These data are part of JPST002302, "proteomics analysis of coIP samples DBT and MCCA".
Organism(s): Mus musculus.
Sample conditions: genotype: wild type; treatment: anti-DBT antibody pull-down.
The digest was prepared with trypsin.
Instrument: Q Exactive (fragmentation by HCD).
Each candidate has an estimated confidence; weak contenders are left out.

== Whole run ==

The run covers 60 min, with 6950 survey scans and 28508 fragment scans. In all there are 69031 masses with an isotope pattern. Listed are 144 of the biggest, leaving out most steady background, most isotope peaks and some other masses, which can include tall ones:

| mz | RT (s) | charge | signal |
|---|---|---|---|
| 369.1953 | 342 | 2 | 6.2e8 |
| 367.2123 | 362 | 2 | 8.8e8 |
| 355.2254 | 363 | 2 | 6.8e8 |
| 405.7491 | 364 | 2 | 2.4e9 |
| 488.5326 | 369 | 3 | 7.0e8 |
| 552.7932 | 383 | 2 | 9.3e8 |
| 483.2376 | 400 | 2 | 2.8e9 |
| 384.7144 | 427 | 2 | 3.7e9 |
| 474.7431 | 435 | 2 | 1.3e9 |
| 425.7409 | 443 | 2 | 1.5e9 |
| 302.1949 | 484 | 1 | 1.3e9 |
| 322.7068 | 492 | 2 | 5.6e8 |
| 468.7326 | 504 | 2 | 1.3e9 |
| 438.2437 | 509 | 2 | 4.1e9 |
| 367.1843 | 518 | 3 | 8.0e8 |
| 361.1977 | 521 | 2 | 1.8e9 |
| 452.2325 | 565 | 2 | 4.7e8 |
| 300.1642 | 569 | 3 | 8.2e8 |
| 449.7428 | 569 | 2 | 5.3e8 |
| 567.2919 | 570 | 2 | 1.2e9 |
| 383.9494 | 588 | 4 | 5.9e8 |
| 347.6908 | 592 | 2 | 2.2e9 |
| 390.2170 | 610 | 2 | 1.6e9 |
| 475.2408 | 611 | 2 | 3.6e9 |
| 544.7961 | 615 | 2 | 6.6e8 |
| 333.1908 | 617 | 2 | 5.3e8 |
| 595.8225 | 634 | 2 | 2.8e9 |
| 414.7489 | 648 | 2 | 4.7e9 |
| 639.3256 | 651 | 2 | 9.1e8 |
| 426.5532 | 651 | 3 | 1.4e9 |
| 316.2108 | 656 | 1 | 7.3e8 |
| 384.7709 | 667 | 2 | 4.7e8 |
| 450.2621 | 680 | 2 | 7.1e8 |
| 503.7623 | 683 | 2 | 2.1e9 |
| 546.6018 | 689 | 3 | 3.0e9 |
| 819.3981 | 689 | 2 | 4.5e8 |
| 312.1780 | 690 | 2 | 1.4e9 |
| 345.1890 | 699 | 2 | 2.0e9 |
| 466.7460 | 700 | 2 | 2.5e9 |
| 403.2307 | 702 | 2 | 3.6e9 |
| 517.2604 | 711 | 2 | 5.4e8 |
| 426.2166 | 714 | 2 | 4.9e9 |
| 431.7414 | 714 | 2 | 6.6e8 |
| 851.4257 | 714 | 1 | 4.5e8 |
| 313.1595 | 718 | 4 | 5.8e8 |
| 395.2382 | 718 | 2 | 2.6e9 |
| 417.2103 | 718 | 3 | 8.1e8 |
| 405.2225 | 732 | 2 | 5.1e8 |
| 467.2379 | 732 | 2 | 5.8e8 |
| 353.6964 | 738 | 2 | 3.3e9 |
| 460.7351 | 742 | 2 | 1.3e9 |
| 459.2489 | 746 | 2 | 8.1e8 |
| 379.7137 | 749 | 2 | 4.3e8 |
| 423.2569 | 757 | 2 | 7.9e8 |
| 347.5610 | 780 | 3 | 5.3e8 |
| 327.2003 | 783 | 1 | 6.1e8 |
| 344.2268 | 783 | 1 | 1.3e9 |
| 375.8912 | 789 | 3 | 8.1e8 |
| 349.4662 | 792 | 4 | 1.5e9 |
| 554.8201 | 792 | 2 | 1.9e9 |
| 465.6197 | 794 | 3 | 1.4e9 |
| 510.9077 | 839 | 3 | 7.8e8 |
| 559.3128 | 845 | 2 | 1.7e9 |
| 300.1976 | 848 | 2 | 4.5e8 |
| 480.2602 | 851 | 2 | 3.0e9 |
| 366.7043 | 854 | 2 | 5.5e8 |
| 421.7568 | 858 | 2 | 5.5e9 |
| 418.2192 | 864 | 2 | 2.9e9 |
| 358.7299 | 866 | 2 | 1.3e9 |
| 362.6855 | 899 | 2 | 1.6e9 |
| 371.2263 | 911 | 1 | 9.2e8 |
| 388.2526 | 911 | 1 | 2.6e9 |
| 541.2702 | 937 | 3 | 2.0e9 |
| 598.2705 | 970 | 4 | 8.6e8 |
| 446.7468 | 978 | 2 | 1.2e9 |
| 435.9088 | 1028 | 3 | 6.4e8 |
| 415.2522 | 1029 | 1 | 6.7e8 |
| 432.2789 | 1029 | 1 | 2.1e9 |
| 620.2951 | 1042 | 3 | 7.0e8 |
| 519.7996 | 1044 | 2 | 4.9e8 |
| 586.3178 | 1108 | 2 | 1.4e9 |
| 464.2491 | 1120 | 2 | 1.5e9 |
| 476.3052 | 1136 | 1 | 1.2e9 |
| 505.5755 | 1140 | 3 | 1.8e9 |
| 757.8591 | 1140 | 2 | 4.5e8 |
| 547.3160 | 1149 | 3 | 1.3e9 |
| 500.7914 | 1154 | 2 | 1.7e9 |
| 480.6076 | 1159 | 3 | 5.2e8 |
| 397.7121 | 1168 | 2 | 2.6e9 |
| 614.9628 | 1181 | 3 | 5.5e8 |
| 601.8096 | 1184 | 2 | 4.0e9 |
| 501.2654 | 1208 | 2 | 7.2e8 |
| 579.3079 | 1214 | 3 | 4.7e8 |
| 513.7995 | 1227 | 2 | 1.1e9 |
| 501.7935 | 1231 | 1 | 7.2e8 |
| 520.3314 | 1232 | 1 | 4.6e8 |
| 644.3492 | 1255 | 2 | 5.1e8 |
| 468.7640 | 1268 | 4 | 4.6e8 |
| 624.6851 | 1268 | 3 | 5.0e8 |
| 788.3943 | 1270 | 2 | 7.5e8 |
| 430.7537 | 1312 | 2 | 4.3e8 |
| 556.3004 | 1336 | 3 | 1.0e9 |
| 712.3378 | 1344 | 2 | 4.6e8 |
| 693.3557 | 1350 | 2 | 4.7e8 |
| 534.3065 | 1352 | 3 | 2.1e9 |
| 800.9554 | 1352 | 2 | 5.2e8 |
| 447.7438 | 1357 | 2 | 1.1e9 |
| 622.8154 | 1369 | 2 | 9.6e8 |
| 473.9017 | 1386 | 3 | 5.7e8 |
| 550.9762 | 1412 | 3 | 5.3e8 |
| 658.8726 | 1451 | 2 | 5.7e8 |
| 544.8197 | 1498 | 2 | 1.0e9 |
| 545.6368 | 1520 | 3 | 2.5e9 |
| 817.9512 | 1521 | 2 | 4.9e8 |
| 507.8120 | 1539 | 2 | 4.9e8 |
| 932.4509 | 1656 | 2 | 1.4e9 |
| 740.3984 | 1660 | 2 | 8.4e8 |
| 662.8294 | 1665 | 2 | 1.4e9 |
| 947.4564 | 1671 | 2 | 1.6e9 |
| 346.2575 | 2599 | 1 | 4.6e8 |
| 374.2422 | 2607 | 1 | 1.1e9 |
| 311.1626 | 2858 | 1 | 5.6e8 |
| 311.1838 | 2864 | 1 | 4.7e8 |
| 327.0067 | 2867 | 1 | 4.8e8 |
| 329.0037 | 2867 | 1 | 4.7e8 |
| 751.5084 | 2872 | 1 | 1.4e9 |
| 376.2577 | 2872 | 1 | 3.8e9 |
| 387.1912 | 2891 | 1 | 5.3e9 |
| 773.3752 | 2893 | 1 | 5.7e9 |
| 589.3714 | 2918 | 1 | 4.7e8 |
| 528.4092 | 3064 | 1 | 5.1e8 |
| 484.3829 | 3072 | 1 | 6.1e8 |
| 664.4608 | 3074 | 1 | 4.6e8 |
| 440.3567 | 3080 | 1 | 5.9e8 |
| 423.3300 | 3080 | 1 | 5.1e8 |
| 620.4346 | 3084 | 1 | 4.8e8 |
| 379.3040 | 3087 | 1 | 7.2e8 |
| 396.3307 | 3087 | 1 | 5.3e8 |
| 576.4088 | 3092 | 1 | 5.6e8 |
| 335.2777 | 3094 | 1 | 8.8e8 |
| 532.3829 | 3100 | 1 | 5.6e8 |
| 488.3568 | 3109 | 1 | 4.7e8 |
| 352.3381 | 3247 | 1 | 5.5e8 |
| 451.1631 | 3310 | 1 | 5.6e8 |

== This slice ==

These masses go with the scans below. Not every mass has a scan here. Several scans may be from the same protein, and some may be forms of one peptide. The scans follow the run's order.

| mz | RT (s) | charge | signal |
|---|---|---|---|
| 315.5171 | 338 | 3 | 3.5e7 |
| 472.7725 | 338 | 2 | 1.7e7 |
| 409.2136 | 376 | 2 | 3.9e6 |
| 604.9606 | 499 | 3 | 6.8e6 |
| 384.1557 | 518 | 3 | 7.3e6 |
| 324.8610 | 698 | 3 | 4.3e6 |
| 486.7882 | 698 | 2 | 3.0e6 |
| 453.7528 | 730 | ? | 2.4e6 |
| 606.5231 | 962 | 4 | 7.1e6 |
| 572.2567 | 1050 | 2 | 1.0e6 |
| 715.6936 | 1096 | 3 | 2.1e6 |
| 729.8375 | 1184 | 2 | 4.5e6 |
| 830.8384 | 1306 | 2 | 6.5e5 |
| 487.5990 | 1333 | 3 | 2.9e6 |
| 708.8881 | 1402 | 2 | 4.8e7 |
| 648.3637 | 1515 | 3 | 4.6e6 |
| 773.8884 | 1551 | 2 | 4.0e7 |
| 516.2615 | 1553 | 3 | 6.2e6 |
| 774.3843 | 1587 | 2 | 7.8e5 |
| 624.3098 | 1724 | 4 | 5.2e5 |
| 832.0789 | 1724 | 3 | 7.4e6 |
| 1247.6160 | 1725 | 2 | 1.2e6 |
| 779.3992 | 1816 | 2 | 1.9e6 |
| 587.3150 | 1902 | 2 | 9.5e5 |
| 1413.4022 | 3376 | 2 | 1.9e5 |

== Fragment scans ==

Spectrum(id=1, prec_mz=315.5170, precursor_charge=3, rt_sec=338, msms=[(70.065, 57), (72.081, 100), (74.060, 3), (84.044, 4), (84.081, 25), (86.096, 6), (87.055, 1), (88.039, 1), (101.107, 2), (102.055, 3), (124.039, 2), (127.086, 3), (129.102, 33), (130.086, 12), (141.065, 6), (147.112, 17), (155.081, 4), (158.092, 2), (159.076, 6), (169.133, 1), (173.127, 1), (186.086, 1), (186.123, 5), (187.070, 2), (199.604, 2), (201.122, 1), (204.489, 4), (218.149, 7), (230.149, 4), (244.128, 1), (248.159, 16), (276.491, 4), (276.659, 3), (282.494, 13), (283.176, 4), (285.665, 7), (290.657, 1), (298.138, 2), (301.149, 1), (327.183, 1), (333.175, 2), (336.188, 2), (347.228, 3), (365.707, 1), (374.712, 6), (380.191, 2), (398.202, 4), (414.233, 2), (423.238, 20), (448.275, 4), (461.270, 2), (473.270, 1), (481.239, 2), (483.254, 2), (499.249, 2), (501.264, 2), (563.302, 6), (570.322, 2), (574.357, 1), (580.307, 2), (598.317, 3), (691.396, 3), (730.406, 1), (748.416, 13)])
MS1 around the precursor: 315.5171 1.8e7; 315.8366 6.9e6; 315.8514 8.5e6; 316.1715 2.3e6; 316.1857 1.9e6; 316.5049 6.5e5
Match: VPGKDTVTK (prob. 99%)
Assignments:
72.081	Imm-V
70.065	Imm-P
129.102	y1-H2O
84.081	Imm-K-NH3
423.238	y8++
147.112	y1
248.159	y2
282.494	y8+++
748.416	y7
130.086	y1-NH3
563.302	y5
374.712	y7++
186.123	int GK
448.275	y4
230.149	y2-H2O
398.202	int PGKD
155.081	int PG
283.176	int PGK
691.396	y6
127.086	int PG-CO
598.317	b6
347.228	y3
74.060	y1++
414.233	y8-H2O++
499.249	int PGKDT
101.107	Imm-K
580.307	b6-H2O
570.322	a6
88.039	Imm-D
290.657	b6-H2O++
365.707	y7-H2O++
169.133	a2
301.149	int GKD
173.127	int TV-CO
201.122	int TV
730.406	y7-H2O
244.128	int KD

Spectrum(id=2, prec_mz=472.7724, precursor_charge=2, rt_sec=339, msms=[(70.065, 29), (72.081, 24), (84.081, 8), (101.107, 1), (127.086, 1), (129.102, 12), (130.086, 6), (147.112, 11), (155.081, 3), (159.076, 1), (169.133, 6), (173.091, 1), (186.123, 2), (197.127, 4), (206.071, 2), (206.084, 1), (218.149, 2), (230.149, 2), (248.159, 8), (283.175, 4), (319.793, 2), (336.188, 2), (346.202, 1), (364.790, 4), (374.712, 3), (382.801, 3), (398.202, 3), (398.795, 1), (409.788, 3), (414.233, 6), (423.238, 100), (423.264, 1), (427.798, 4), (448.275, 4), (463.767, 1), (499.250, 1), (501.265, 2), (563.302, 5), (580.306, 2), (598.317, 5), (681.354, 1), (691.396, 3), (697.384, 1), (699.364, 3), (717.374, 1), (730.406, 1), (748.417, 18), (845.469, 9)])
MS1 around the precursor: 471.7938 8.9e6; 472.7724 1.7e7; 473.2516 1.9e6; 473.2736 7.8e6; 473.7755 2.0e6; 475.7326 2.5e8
Same neutral mass as scan 1, in a different charge state and at about the same time. The peaks in common include scan 1's y1, y2, y4, y5, y6, y7, y7++ and y8++.
Match: VPGKDTVTK (prob. 99%)
Assignments:
423.238	y8++
70.065	Imm-P
72.081	Imm-V
748.417	y7
129.102	y1-H2O
147.112	y1
845.469	y8
248.159	y2
84.081	Imm-K-NH3
169.133	a2
414.233	y8-H2O++
130.086	y1-NH3
563.302	y5
598.317	b6
448.275	y4
283.175	int PGK
197.127	b2
155.081	int PG
398.202	int PGKD
691.396	y6
374.712	y7++
230.149	y2-H2O
186.123	int GK
580.306	b6-H2O
499.250	int PGKDT
127.086	int PG-CO
730.406	y7-H2O
463.767	p-H2O++
697.384	b7
101.107	Imm-K
346.202	y6++

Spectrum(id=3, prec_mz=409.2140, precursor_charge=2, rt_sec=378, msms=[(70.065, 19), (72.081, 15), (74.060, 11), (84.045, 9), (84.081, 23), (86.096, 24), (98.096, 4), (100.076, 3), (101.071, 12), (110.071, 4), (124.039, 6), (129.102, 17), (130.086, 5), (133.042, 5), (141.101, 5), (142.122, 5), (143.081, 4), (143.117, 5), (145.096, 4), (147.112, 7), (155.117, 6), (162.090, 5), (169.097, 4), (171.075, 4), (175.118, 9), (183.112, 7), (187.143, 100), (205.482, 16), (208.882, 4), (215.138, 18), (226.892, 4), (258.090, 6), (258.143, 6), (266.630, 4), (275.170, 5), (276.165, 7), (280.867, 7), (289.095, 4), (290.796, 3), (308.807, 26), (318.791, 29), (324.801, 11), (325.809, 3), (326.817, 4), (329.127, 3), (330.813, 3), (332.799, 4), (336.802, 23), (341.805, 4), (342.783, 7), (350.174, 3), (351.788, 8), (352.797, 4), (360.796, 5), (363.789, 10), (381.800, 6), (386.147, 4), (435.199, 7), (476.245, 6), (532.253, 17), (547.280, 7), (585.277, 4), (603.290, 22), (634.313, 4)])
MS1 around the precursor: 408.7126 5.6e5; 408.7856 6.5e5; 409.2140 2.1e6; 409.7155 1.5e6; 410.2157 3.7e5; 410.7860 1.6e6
Match: TIAPC[Carbamidomethyl]QK (prob. 99%)
Assignments:
187.143	a2
86.096	Imm-L/I
84.081	Imm-K-NH3
603.290	y5
70.065	Imm-P
215.138	b2
129.102	y1-H2O
532.253	y4
101.071	Imm-Q
74.060	a1
84.045	Imm-Q-NH3
435.199	y3
147.112	y1
258.143	y2-NH3
275.170	y2
133.042	Imm-C(cam)
130.086	y1-NH3
266.630	y4++
386.147	int PC[Carbamidomethyl]Q
329.127	int APC[Carbamidomethyl]
350.174	y6-NH3++

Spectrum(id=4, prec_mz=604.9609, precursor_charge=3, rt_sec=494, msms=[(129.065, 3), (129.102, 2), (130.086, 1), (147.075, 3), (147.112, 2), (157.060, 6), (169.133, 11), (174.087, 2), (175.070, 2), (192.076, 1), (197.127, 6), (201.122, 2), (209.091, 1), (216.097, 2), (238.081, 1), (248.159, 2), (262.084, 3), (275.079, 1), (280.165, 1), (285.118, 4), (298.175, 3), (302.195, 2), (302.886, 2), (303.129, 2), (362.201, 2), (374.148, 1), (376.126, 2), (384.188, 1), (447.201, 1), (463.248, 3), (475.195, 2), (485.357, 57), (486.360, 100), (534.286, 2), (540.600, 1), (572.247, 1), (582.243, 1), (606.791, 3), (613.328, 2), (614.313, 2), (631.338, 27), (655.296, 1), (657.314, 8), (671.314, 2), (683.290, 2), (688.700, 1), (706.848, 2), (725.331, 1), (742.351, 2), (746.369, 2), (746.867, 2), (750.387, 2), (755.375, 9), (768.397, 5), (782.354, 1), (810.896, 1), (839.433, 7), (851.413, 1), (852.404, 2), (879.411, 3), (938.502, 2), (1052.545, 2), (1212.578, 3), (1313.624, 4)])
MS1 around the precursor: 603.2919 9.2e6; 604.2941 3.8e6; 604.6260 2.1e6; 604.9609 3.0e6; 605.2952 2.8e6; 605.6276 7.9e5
Match: NADVVLLC[Carbamidomethyl]GDLNM[Oxidation]HPK at M+1 (prob. 30%) or SSKKSETTEEELTSQK at M+1 (prob. 10%) or N[Deamidated]ADVVLLC[Carbamidomethyl]GDLNM[Oxidation]HPK (prob. 5%)
Assignments, assuming the first:
755.375	y6
657.314	y11++
1313.624	y11
129.102	y1-H2O
706.848	y12++
852.404	y7-H2O
147.112	y1
130.086	y1-NH3

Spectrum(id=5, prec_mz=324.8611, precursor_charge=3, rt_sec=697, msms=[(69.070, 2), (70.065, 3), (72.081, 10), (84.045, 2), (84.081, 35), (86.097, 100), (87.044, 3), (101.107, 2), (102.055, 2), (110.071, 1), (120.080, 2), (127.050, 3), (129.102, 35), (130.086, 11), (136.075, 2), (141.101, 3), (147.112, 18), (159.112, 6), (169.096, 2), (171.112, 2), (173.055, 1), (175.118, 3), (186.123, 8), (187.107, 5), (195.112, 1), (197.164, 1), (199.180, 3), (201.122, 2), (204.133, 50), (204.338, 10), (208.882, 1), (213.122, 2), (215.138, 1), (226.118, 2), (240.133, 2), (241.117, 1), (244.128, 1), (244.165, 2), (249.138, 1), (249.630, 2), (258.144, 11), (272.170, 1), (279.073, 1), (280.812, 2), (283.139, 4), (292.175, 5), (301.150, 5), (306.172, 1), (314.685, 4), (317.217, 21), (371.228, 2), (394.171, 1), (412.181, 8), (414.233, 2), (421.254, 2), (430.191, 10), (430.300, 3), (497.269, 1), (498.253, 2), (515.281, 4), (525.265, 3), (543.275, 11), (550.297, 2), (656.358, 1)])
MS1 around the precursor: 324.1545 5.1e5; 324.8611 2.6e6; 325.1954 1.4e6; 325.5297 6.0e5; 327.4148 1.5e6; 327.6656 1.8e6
Match: GDKELLIGK (prob. 99%)
Assignments:
86.097	Imm-L/I
204.133	y2
84.081	Imm-K-NH3
129.102	y1-H2O
317.217	y3
147.112	y1
130.086	y1-NH3
258.144	int KE
543.275	b5
430.191	b4
186.123	y2-H2O
412.181	b4-H2O
159.112	y3++
187.107	y2-NH3
301.150	b3
283.139	b3-H2O
515.281	a5
525.265	b5-H2O
430.300	y4
371.228	int KEL
101.107	Imm-K
102.055	Imm-E
84.045	Imm-E-H2O
240.133	int KE-H2O
171.112	int IG
656.358	b6
244.128	int DK
173.055	b2

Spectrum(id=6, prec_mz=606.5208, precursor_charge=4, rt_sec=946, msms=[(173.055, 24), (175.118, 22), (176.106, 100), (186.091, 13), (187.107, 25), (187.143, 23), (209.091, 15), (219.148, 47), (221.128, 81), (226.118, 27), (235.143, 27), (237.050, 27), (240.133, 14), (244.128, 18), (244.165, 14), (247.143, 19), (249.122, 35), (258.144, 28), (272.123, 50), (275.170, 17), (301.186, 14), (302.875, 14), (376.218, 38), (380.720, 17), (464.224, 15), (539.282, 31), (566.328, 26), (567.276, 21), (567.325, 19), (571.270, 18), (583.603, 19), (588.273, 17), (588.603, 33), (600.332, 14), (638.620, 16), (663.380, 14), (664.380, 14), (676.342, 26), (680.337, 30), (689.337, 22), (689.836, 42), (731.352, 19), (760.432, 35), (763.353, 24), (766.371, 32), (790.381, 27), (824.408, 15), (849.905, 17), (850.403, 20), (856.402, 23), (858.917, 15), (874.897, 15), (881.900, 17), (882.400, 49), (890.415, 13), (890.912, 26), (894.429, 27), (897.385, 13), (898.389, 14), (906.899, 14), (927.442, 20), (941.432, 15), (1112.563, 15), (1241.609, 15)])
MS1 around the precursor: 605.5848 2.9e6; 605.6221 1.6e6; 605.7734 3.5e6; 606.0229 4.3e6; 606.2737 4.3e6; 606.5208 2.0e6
Match: no reliable match

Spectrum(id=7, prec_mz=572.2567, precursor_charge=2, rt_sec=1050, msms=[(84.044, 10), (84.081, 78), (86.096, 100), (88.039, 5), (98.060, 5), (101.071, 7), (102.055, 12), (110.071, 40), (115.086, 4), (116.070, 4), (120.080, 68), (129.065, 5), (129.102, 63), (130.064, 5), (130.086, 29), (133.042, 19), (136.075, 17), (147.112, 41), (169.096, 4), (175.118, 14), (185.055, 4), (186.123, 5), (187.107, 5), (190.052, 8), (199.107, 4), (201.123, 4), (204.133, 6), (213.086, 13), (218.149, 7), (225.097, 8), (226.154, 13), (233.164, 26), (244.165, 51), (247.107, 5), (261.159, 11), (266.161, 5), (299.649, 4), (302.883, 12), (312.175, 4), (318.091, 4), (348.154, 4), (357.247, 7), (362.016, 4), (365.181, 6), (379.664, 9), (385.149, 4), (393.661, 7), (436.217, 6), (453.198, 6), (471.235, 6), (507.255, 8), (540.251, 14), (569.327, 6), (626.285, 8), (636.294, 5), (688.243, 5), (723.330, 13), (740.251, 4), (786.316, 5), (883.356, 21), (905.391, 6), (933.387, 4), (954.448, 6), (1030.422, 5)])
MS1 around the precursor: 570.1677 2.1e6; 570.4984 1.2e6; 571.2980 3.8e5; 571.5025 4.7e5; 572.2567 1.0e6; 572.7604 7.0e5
Match: IFC[Carbamidomethyl]SEAAW[Dioxidation]K (prob. 90%)
Assignments:
86.096	Imm-L/I
84.081	Imm-K-NH3
120.080	Imm-F
129.102	y1-H2O
147.112	y1
130.086	y1-NH3
233.164	a2
883.356	y7
133.042	Imm-C(cam)
723.330	y6
102.055	Imm-E
261.159	b2
84.044	Imm-E-H2O
507.255	y4
365.181	y2
436.217	y3
1030.422	y8
636.294	y5
348.154	y2-NH3

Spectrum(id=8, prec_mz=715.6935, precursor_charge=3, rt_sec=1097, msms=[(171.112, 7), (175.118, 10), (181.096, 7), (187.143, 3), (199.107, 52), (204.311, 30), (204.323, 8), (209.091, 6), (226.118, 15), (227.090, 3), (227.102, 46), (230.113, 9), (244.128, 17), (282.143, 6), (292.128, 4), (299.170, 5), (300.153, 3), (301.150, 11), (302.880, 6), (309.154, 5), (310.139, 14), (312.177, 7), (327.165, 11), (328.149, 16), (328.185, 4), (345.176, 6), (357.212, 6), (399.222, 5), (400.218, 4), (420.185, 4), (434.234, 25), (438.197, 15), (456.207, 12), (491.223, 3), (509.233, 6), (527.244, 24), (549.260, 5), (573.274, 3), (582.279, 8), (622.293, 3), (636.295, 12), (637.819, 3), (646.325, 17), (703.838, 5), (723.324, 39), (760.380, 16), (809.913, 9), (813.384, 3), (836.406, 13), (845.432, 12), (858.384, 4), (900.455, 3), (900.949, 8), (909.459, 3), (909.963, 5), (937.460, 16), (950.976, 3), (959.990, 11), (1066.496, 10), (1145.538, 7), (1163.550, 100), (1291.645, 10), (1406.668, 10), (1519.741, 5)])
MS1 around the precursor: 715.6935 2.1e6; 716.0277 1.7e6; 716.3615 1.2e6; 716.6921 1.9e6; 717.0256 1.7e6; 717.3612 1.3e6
Match: [Delta:H(2)C(2)]-EATQAVLDKPETLSSDASTR (prob. 85%)
Assignments:
1163.550	y11
199.107	a2
227.102	b2
723.324	y7
434.234	y4
527.244	b5
244.128	int DK
646.325	y12++
937.460	y9
328.149	b3
760.380	y14++
438.197	b4-H2O
310.139	b3-H2O
836.406	y8
845.432	y16++
636.295	y6
456.207	b4
301.150	int ATQ
959.990	y18++
1066.496	y10
1291.645	y12
1406.668	y13
175.118	y1
230.113	int TQ
809.913	y15++
582.279	y11++
900.949	y17-NH3++
171.112	int AV
1145.538	y11-H2O
509.233	b5-H2O
357.212	int LDK
209.091	b2-H2O
549.260	y5
703.838	y13++
1519.741	y14
299.170	int QAV
909.963	y17++ isotope
399.222	int AVLD
328.185	int VLD
400.218	int TQAV
573.274	y11-H2O++
900.455	y17-H2O++
909.459	y17++
950.976	y18-H2O++
300.153	a3

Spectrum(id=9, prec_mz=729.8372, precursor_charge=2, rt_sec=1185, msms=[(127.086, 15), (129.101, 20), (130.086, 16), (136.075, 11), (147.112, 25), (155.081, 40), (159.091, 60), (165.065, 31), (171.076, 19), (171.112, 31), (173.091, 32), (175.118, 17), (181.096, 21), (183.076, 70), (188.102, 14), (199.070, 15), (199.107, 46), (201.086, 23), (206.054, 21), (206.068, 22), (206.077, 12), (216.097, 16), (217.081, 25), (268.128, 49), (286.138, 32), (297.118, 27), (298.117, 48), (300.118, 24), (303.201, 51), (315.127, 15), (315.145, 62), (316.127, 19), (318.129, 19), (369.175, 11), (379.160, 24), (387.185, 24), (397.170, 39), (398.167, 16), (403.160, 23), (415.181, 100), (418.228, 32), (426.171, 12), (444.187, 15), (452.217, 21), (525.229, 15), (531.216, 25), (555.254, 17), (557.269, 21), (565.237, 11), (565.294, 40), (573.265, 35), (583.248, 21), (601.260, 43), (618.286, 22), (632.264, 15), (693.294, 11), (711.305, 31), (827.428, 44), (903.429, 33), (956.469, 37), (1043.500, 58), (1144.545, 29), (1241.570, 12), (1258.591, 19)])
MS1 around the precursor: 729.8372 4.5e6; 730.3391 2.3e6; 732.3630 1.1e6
Match: [Acetyl]-ASNTSEVYFDGVK (prob. 80%)
Assignments:
183.076	b2-H2O
1043.500	y9
303.201	y3
827.428	y7
565.294	y5
956.469	y8
173.091	a2
418.228	y4
1144.545	y10
297.118	b3-H2O
147.112	y1
300.118	int TSE-H2O
201.086	b2
129.101	y1-H2O
1258.591	y11
318.129	int TSE
130.086	y1-NH3
398.167	b4-H2O
525.229	int VYFD
315.127	b3
1241.570	y11-NH3
136.075	Imm-Y

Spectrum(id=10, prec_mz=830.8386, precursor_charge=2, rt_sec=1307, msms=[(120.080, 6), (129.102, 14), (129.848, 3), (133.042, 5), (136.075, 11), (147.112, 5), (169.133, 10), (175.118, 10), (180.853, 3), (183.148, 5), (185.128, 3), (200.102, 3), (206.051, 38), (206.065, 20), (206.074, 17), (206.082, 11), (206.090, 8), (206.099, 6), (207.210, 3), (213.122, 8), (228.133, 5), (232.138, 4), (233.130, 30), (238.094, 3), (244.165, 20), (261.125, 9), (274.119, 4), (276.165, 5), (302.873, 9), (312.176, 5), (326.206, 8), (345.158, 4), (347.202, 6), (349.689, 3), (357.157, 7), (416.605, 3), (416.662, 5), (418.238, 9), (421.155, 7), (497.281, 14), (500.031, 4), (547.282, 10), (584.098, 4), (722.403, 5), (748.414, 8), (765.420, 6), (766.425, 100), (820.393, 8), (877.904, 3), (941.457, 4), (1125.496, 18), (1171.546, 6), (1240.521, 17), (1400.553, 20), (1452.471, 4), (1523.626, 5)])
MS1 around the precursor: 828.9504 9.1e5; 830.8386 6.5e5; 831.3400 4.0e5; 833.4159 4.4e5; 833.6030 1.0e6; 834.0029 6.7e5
Match: M[Oxidation]LC[Carbamidomethyl]DSW[Dioxidation]C[Carbamidomethyl]IEAATR (prob. 90%)
Assignments:
233.130	a2
1400.553	y11
1125.496	y9
1240.521	y10
175.118	y1
547.282	y5
261.125	b2
418.238	y4
820.393	y7
421.155	b3
357.157	b3-CH4SO
347.202	y3
276.165	y2
133.042	Imm-C(cam)

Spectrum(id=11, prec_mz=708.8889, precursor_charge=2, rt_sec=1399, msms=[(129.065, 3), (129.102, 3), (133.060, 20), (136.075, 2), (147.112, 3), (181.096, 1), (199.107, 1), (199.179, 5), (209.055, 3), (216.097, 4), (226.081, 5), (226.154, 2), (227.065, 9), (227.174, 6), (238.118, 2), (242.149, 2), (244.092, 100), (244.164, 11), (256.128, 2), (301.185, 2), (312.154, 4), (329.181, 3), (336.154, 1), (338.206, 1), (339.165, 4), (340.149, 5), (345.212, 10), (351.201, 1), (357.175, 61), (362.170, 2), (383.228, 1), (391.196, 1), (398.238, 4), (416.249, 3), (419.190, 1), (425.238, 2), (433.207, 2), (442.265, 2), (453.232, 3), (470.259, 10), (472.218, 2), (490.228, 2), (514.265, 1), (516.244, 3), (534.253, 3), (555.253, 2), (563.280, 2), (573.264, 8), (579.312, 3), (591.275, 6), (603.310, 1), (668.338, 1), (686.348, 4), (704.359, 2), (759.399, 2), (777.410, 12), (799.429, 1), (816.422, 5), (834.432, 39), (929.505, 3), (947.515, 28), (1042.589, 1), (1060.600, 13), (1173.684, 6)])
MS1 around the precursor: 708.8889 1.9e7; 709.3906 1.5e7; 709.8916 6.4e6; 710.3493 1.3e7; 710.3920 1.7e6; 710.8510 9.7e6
Match: DQLLLGPTYATPK (prob. 99%)
Assignments:
244.092	b2
357.175	b3
834.432	y8
947.515	y9
1060.600	y10
777.410	y7
244.164	y2
470.259	b4
345.212	y3
227.065	b2-NH3
1173.684	y11
227.174	int LL
226.081	b2-H2O
816.422	y8-H2O
199.179	int LL-CO
340.149	b3-NH3
398.238	y4-H2O
339.165	b3-H2O
216.097	a2
147.112	y1
579.312	y5
329.181	a3
416.249	y4
453.232	b4-NH3
929.505	y9-H2O
534.253	int PTYAT
129.102	y1-H2O
433.207	int PTYA
226.154	y2-H2O
442.265	a4
238.118	int GPT-H2O
759.399	y7-H2O
256.128	int GPT
362.170	int PTY
242.149	int QL
136.075	Imm-Y
1042.589	y10-H2O
181.096	int PT-H2O
199.107	int PT
419.190	int GPTY
336.154	int TYA

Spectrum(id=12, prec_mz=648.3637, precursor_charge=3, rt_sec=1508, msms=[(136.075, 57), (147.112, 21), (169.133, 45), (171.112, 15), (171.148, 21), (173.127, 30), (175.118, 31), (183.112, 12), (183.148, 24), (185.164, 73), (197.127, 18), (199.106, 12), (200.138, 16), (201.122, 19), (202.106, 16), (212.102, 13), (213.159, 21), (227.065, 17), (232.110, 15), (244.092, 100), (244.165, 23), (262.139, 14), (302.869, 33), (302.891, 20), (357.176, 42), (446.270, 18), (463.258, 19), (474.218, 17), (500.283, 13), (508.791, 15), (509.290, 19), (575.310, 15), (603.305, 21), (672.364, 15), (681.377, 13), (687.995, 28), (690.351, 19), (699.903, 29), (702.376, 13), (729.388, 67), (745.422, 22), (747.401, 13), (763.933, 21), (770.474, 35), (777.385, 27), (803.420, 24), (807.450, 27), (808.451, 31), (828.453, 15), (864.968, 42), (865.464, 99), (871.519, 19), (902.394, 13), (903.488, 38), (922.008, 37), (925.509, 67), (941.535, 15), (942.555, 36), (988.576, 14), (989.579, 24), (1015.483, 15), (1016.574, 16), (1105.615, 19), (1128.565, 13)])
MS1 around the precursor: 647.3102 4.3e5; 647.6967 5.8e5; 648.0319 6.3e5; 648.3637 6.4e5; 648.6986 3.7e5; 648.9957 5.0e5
Against scan 11, the neutral mass is about 526.31 Da heavier. The peaks in common include that scan's b2, b3 and y1. Shifted by that mass: that scan's y2 to 770.474 (y6 here), y3 to 871.519 (y7 here), y4 to 942.555 (y8 here), y5 to 1105.615 (y9 here).
Match: DQLLLGPTYATPK[Carbamidomethyl]VLEK (prob. 70%)
Assignments:
244.092	b2
136.075	Imm-Y
357.176	b3
942.555	y8
770.474	y6
147.112	y1
871.519	y7
1105.615	y9
227.065	b2-NH3
672.364	y12-NH3++

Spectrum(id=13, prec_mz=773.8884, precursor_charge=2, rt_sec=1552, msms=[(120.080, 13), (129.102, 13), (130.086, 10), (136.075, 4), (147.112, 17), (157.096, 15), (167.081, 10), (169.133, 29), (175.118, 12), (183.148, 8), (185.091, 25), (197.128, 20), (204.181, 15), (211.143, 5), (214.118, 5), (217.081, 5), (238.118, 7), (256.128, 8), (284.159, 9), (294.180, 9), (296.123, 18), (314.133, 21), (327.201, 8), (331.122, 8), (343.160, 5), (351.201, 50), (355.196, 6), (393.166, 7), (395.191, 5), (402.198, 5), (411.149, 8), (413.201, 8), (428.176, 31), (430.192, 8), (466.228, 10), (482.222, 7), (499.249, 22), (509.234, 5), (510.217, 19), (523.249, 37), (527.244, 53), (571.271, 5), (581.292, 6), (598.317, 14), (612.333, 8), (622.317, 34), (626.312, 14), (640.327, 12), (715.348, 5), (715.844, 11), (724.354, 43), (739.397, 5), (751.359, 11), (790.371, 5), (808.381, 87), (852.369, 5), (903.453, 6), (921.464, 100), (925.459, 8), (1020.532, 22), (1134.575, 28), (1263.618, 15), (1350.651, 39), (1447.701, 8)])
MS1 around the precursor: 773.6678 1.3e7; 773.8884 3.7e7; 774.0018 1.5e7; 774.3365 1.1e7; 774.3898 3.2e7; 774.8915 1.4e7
Match: VPSENVLGEVGDGFK (prob. 99%)
Assignments:
921.464	y9
808.381	y8
527.244	b5
351.201	y3
724.354	y14++
1350.651	y13
523.249	y5
622.317	y6
428.176	int PSEN
169.133	a2
1134.575	y11
185.091	int PS
499.249	a5
1020.532	y10
314.133	int PSE
197.128	b2
510.217	b5-NH3
296.123	int PSE-H2O
147.112	y1
1263.618	y12
157.096	int VG
626.312	b6
598.317	a6
129.102	y1-H2O
120.080	Imm-F
640.327	int PSENVL
751.359	y7
715.844	y14-NH3++
130.086	y1-NH3
167.081	int PS-H2O
466.228	y4
294.180	y2
284.159	b3
331.122	int SEN
1447.701	y14
327.201	int NVL
430.192	int SENV
413.201	b4
925.459	b9
903.453	y9-H2O
343.160	int ENV
509.234	b5-H2O
217.081	int SE
395.191	b4-H2O
715.348	y14-H2O++
214.118	int NV
790.371	y8-H2O
739.397	b7

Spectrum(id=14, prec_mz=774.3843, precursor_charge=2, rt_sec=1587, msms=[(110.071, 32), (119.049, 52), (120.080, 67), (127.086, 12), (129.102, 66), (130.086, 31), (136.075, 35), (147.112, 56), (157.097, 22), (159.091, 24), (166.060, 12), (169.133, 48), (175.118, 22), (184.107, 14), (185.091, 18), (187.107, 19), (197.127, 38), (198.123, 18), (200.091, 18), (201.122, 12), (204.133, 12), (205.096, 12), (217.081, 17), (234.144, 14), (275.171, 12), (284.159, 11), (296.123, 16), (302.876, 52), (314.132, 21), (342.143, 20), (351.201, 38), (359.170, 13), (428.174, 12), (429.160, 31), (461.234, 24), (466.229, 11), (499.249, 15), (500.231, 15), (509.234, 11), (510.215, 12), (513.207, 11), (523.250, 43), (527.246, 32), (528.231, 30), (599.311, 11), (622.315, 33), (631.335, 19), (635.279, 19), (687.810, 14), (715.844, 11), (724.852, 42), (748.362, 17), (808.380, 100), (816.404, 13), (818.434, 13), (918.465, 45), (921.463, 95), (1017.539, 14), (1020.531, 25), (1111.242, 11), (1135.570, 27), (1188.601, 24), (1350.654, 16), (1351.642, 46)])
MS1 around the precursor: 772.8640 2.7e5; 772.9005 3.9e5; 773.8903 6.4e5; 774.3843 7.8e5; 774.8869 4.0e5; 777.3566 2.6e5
Compared with scan 13, this peptide measures about 0.99 Da heavier. Recurring here: that scan's y1, y3, y4, y5, y6, y8, y9 and y10. Shifted by that mass, divided by the ion's charge: scan 13's b5 to 528.231, y11 to 1135.570, y13 to 1351.642, y14++ to 724.852.
Match: VPSEN[Deamidated]VLGEVGDGFK (prob. 95%)
Assignments:
808.380	y8
921.463	y9
120.080	Imm-F
129.102	y1-H2O
147.112	y1
169.133	a2
1351.642	y13
523.250	y5
724.852	y14++
351.201	y3
197.127	b2
622.315	y6
130.086	y1-NH3
429.160	int PSEN[Deamidated]
528.231	b5
1135.570	y11
1020.531	y10
461.234	y9++
157.097	int VG
314.132	int PSE
185.091	int PS
217.081	int SE
296.123	int PSE-H2O
500.231	a5
205.096	int GF
510.215	b5-H2O
284.159	b3
466.229	y4
715.844	y14-H2O++

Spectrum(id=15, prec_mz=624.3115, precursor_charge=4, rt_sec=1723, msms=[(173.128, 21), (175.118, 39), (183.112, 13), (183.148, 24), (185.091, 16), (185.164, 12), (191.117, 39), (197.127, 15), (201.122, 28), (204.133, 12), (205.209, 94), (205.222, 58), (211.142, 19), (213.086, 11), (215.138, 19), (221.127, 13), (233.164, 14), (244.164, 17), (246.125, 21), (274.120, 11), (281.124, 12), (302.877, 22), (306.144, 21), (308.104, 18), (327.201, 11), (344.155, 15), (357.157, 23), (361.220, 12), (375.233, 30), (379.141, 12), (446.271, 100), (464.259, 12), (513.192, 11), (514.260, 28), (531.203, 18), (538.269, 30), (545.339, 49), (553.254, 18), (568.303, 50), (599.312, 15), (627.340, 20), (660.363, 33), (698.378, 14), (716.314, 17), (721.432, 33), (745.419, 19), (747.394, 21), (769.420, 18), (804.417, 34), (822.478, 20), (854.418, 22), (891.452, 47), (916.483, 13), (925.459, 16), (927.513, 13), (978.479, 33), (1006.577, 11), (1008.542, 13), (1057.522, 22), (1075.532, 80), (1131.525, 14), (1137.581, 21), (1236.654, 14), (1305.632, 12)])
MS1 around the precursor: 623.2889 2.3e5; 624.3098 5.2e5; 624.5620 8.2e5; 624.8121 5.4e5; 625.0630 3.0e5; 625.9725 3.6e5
Match: VASGQALAAFC[Carbamidomethyl]LTEPSSGSDVASIR (prob. 99%)
Assignments:
446.271	y4
1075.532	y11
545.339	y5
891.452	y9
175.118	y1
804.417	y8
660.363	y6
978.479	y10
538.269	y11++
375.233	y3
201.122	int SI
514.260	b6
1057.522	y11-H2O
747.394	y7
246.125	int C[Carbamidomethyl]L-CO
173.128	int SI-CO
627.340	b7
215.138	int LT
769.420	b9
308.104	int FC[Carbamidomethyl]
531.203	int PSSGSD
185.091	int PS
197.127	int LT-H2O
344.155	int ASGQ
698.378	b8
916.483	b10
183.112	int SI-H2O
379.141	int AFC[Carbamidomethyl]
1305.632	y13
274.120	int C[Carbamidomethyl]L
327.201	int ALAA

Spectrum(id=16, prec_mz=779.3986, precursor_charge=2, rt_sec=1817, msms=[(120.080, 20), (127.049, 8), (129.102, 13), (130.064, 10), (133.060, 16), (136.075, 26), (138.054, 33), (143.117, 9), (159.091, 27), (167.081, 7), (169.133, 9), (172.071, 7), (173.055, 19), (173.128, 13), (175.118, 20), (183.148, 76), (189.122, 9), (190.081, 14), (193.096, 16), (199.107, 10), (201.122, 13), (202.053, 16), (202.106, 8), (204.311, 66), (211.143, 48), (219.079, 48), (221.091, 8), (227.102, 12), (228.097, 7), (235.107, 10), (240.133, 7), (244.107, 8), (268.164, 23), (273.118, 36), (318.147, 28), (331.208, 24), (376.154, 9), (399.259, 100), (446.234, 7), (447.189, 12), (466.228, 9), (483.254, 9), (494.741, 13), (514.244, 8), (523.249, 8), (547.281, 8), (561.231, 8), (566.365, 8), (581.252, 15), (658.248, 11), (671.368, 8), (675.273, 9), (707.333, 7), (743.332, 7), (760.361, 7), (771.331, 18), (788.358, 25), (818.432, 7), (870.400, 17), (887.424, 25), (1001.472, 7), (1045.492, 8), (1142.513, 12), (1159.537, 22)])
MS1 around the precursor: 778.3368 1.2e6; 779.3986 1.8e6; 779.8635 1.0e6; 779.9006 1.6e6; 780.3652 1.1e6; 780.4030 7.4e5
Match: AM[Oxidation]VENGGLVTGNPLGI (prob. 99%)
Assignments:
399.259	y4
219.079	b2
273.118	int TGN
318.147	b3
887.424	b9
788.358	b8
268.164	int PLG
1159.537	b12
771.331	b8-NH3
870.400	b9-NH3
447.189	b4
1142.513	b12-NH3
658.248	b7-NH3
189.122	y2
675.273	b7
376.154	int M[Oxidation]VE
671.368	y7
1045.492	b11
561.231	b5
760.361	a8

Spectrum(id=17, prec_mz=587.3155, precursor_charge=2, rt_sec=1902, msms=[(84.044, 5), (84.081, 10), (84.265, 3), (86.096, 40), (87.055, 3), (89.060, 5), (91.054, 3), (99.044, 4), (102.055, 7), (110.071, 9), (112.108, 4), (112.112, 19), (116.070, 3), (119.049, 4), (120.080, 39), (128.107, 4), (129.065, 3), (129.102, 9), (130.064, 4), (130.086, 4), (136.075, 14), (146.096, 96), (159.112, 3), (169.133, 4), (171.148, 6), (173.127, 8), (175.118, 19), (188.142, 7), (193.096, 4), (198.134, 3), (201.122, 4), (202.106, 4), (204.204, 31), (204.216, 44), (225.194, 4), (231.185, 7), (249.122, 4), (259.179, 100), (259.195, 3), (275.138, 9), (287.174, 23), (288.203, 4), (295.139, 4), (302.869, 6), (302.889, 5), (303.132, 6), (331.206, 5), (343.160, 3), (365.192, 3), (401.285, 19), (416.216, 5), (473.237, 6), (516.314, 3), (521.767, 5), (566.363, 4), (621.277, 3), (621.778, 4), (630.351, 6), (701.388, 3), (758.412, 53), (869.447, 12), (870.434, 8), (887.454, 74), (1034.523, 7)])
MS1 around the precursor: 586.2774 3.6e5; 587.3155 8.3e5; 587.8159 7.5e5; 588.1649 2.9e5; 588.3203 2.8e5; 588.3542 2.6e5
Match: [Delta:H(2)C(2)]-IFEGANDILR (prob. 85%)
Assignments:
259.179	a2
887.454	y8
758.412	y7
86.096	Imm-L/I
120.080	Imm-F
287.174	b2
401.285	y3
175.118	y1
112.112	a1
869.447	y8-H2O
870.434	y8-NH3
1034.523	y9
102.055	Imm-E
630.351	y5
473.237	b4
84.044	Imm-E-H2O
416.216	b3
288.203	y2
516.314	y4
129.065	int GA
87.055	Imm-N
701.388	y6
343.160	int NDI

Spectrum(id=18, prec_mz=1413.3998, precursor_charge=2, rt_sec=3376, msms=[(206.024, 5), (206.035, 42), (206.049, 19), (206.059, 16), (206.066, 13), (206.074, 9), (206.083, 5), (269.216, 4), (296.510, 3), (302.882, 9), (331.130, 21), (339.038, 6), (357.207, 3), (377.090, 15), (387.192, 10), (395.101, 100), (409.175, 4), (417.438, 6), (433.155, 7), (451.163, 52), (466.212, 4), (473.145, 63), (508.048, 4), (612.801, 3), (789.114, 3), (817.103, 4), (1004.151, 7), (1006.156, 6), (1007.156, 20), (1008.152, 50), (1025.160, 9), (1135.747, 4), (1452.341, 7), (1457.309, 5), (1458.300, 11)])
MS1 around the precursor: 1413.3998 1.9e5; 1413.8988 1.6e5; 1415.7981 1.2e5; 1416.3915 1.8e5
Match: no confident match

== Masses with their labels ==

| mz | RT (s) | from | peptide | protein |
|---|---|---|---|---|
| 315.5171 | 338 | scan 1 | VPGKDTVTK | Hadhb |
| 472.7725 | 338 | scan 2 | VPGKDTVTK | Hadhb |
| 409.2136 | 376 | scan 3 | TIAPC[Carbamidomethyl]QK | Hspa9 |
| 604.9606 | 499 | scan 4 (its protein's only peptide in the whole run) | NADVVLLC[Carbamidomethyl]GDLNM[Oxidation]HPK at M+1 (only a guess) | Smpd2, if the peptide is right (rests on one peptide) |
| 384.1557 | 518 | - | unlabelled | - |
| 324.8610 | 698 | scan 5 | GDKELLIGK | Fga |
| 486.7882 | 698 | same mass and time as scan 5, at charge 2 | GDKELLIGK | Fga |
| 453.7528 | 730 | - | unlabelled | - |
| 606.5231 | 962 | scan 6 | unlabelled | - |
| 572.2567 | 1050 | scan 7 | IFC[Carbamidomethyl]SEAAW[Dioxidation]K | Acadvl |
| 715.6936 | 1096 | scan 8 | [Delta:H(2)C(2)]-EATQAVLDKPETLSSDASTR | Acadvl |
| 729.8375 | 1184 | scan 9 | [Acetyl]-ASNTSEVYFDGVK (uncertain) | Acadvl, if the peptide is right |
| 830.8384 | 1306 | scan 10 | M[Oxidation]LC[Carbamidomethyl]DSW[Dioxidation]C[Carbamidomethyl]IEAATR | Acadvl |
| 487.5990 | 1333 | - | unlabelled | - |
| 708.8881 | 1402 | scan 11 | DQLLLGPTYATPK | Hadhb |
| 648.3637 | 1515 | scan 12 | DQLLLGPTYATPK[Carbamidomethyl]VLEK (uncertain) | Hadhb, if the peptide is right |
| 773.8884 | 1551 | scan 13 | VPSENVLGEVGDGFK | Acadvl |
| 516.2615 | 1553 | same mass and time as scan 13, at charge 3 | VPSENVLGEVGDGFK | Acadvl |
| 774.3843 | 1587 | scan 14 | VPSEN[Deamidated]VLGEVGDGFK | Acadvl |
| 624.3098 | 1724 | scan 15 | VASGQALAAFC[Carbamidomethyl]LTEPSSGSDVASIR | Acadvl |
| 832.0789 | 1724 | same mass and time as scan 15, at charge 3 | VASGQALAAFC[Carbamidomethyl]LTEPSSGSDVASIR | Acadvl |
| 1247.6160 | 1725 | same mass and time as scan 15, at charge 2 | VASGQALAAFC[Carbamidomethyl]LTEPSSGSDVASIR | Acadvl |
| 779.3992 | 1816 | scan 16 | AM[Oxidation]VENGGLVTGNPLGI | Acadvl |
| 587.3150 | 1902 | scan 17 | [Delta:H(2)C(2)]-IFEGANDILR | Acadvl |
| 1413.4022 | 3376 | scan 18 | unlabelled | - |

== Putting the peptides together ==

- Scans 1, 2 and 11: 2 peptides of Trifunctional enzyme subunit beta, mitochondrial (Hadhb, Q99JY0). These scans cover residues 270-278 and 350-362 of its 475 residues. Scan 12 may belong here too.
- Scans 7, 8, 10, 13, 14, 15, 16 and 17: 7 peptides of Very long-chain specific acyl-CoA dehydrogenase, mitochondrial (Acadvl, P50544). These scans cover residues 44-63, 206-230, 318-332, 421-429, 461-470, 602-614 and 641-656 of its 656 residues. Scan 9 may belong here too.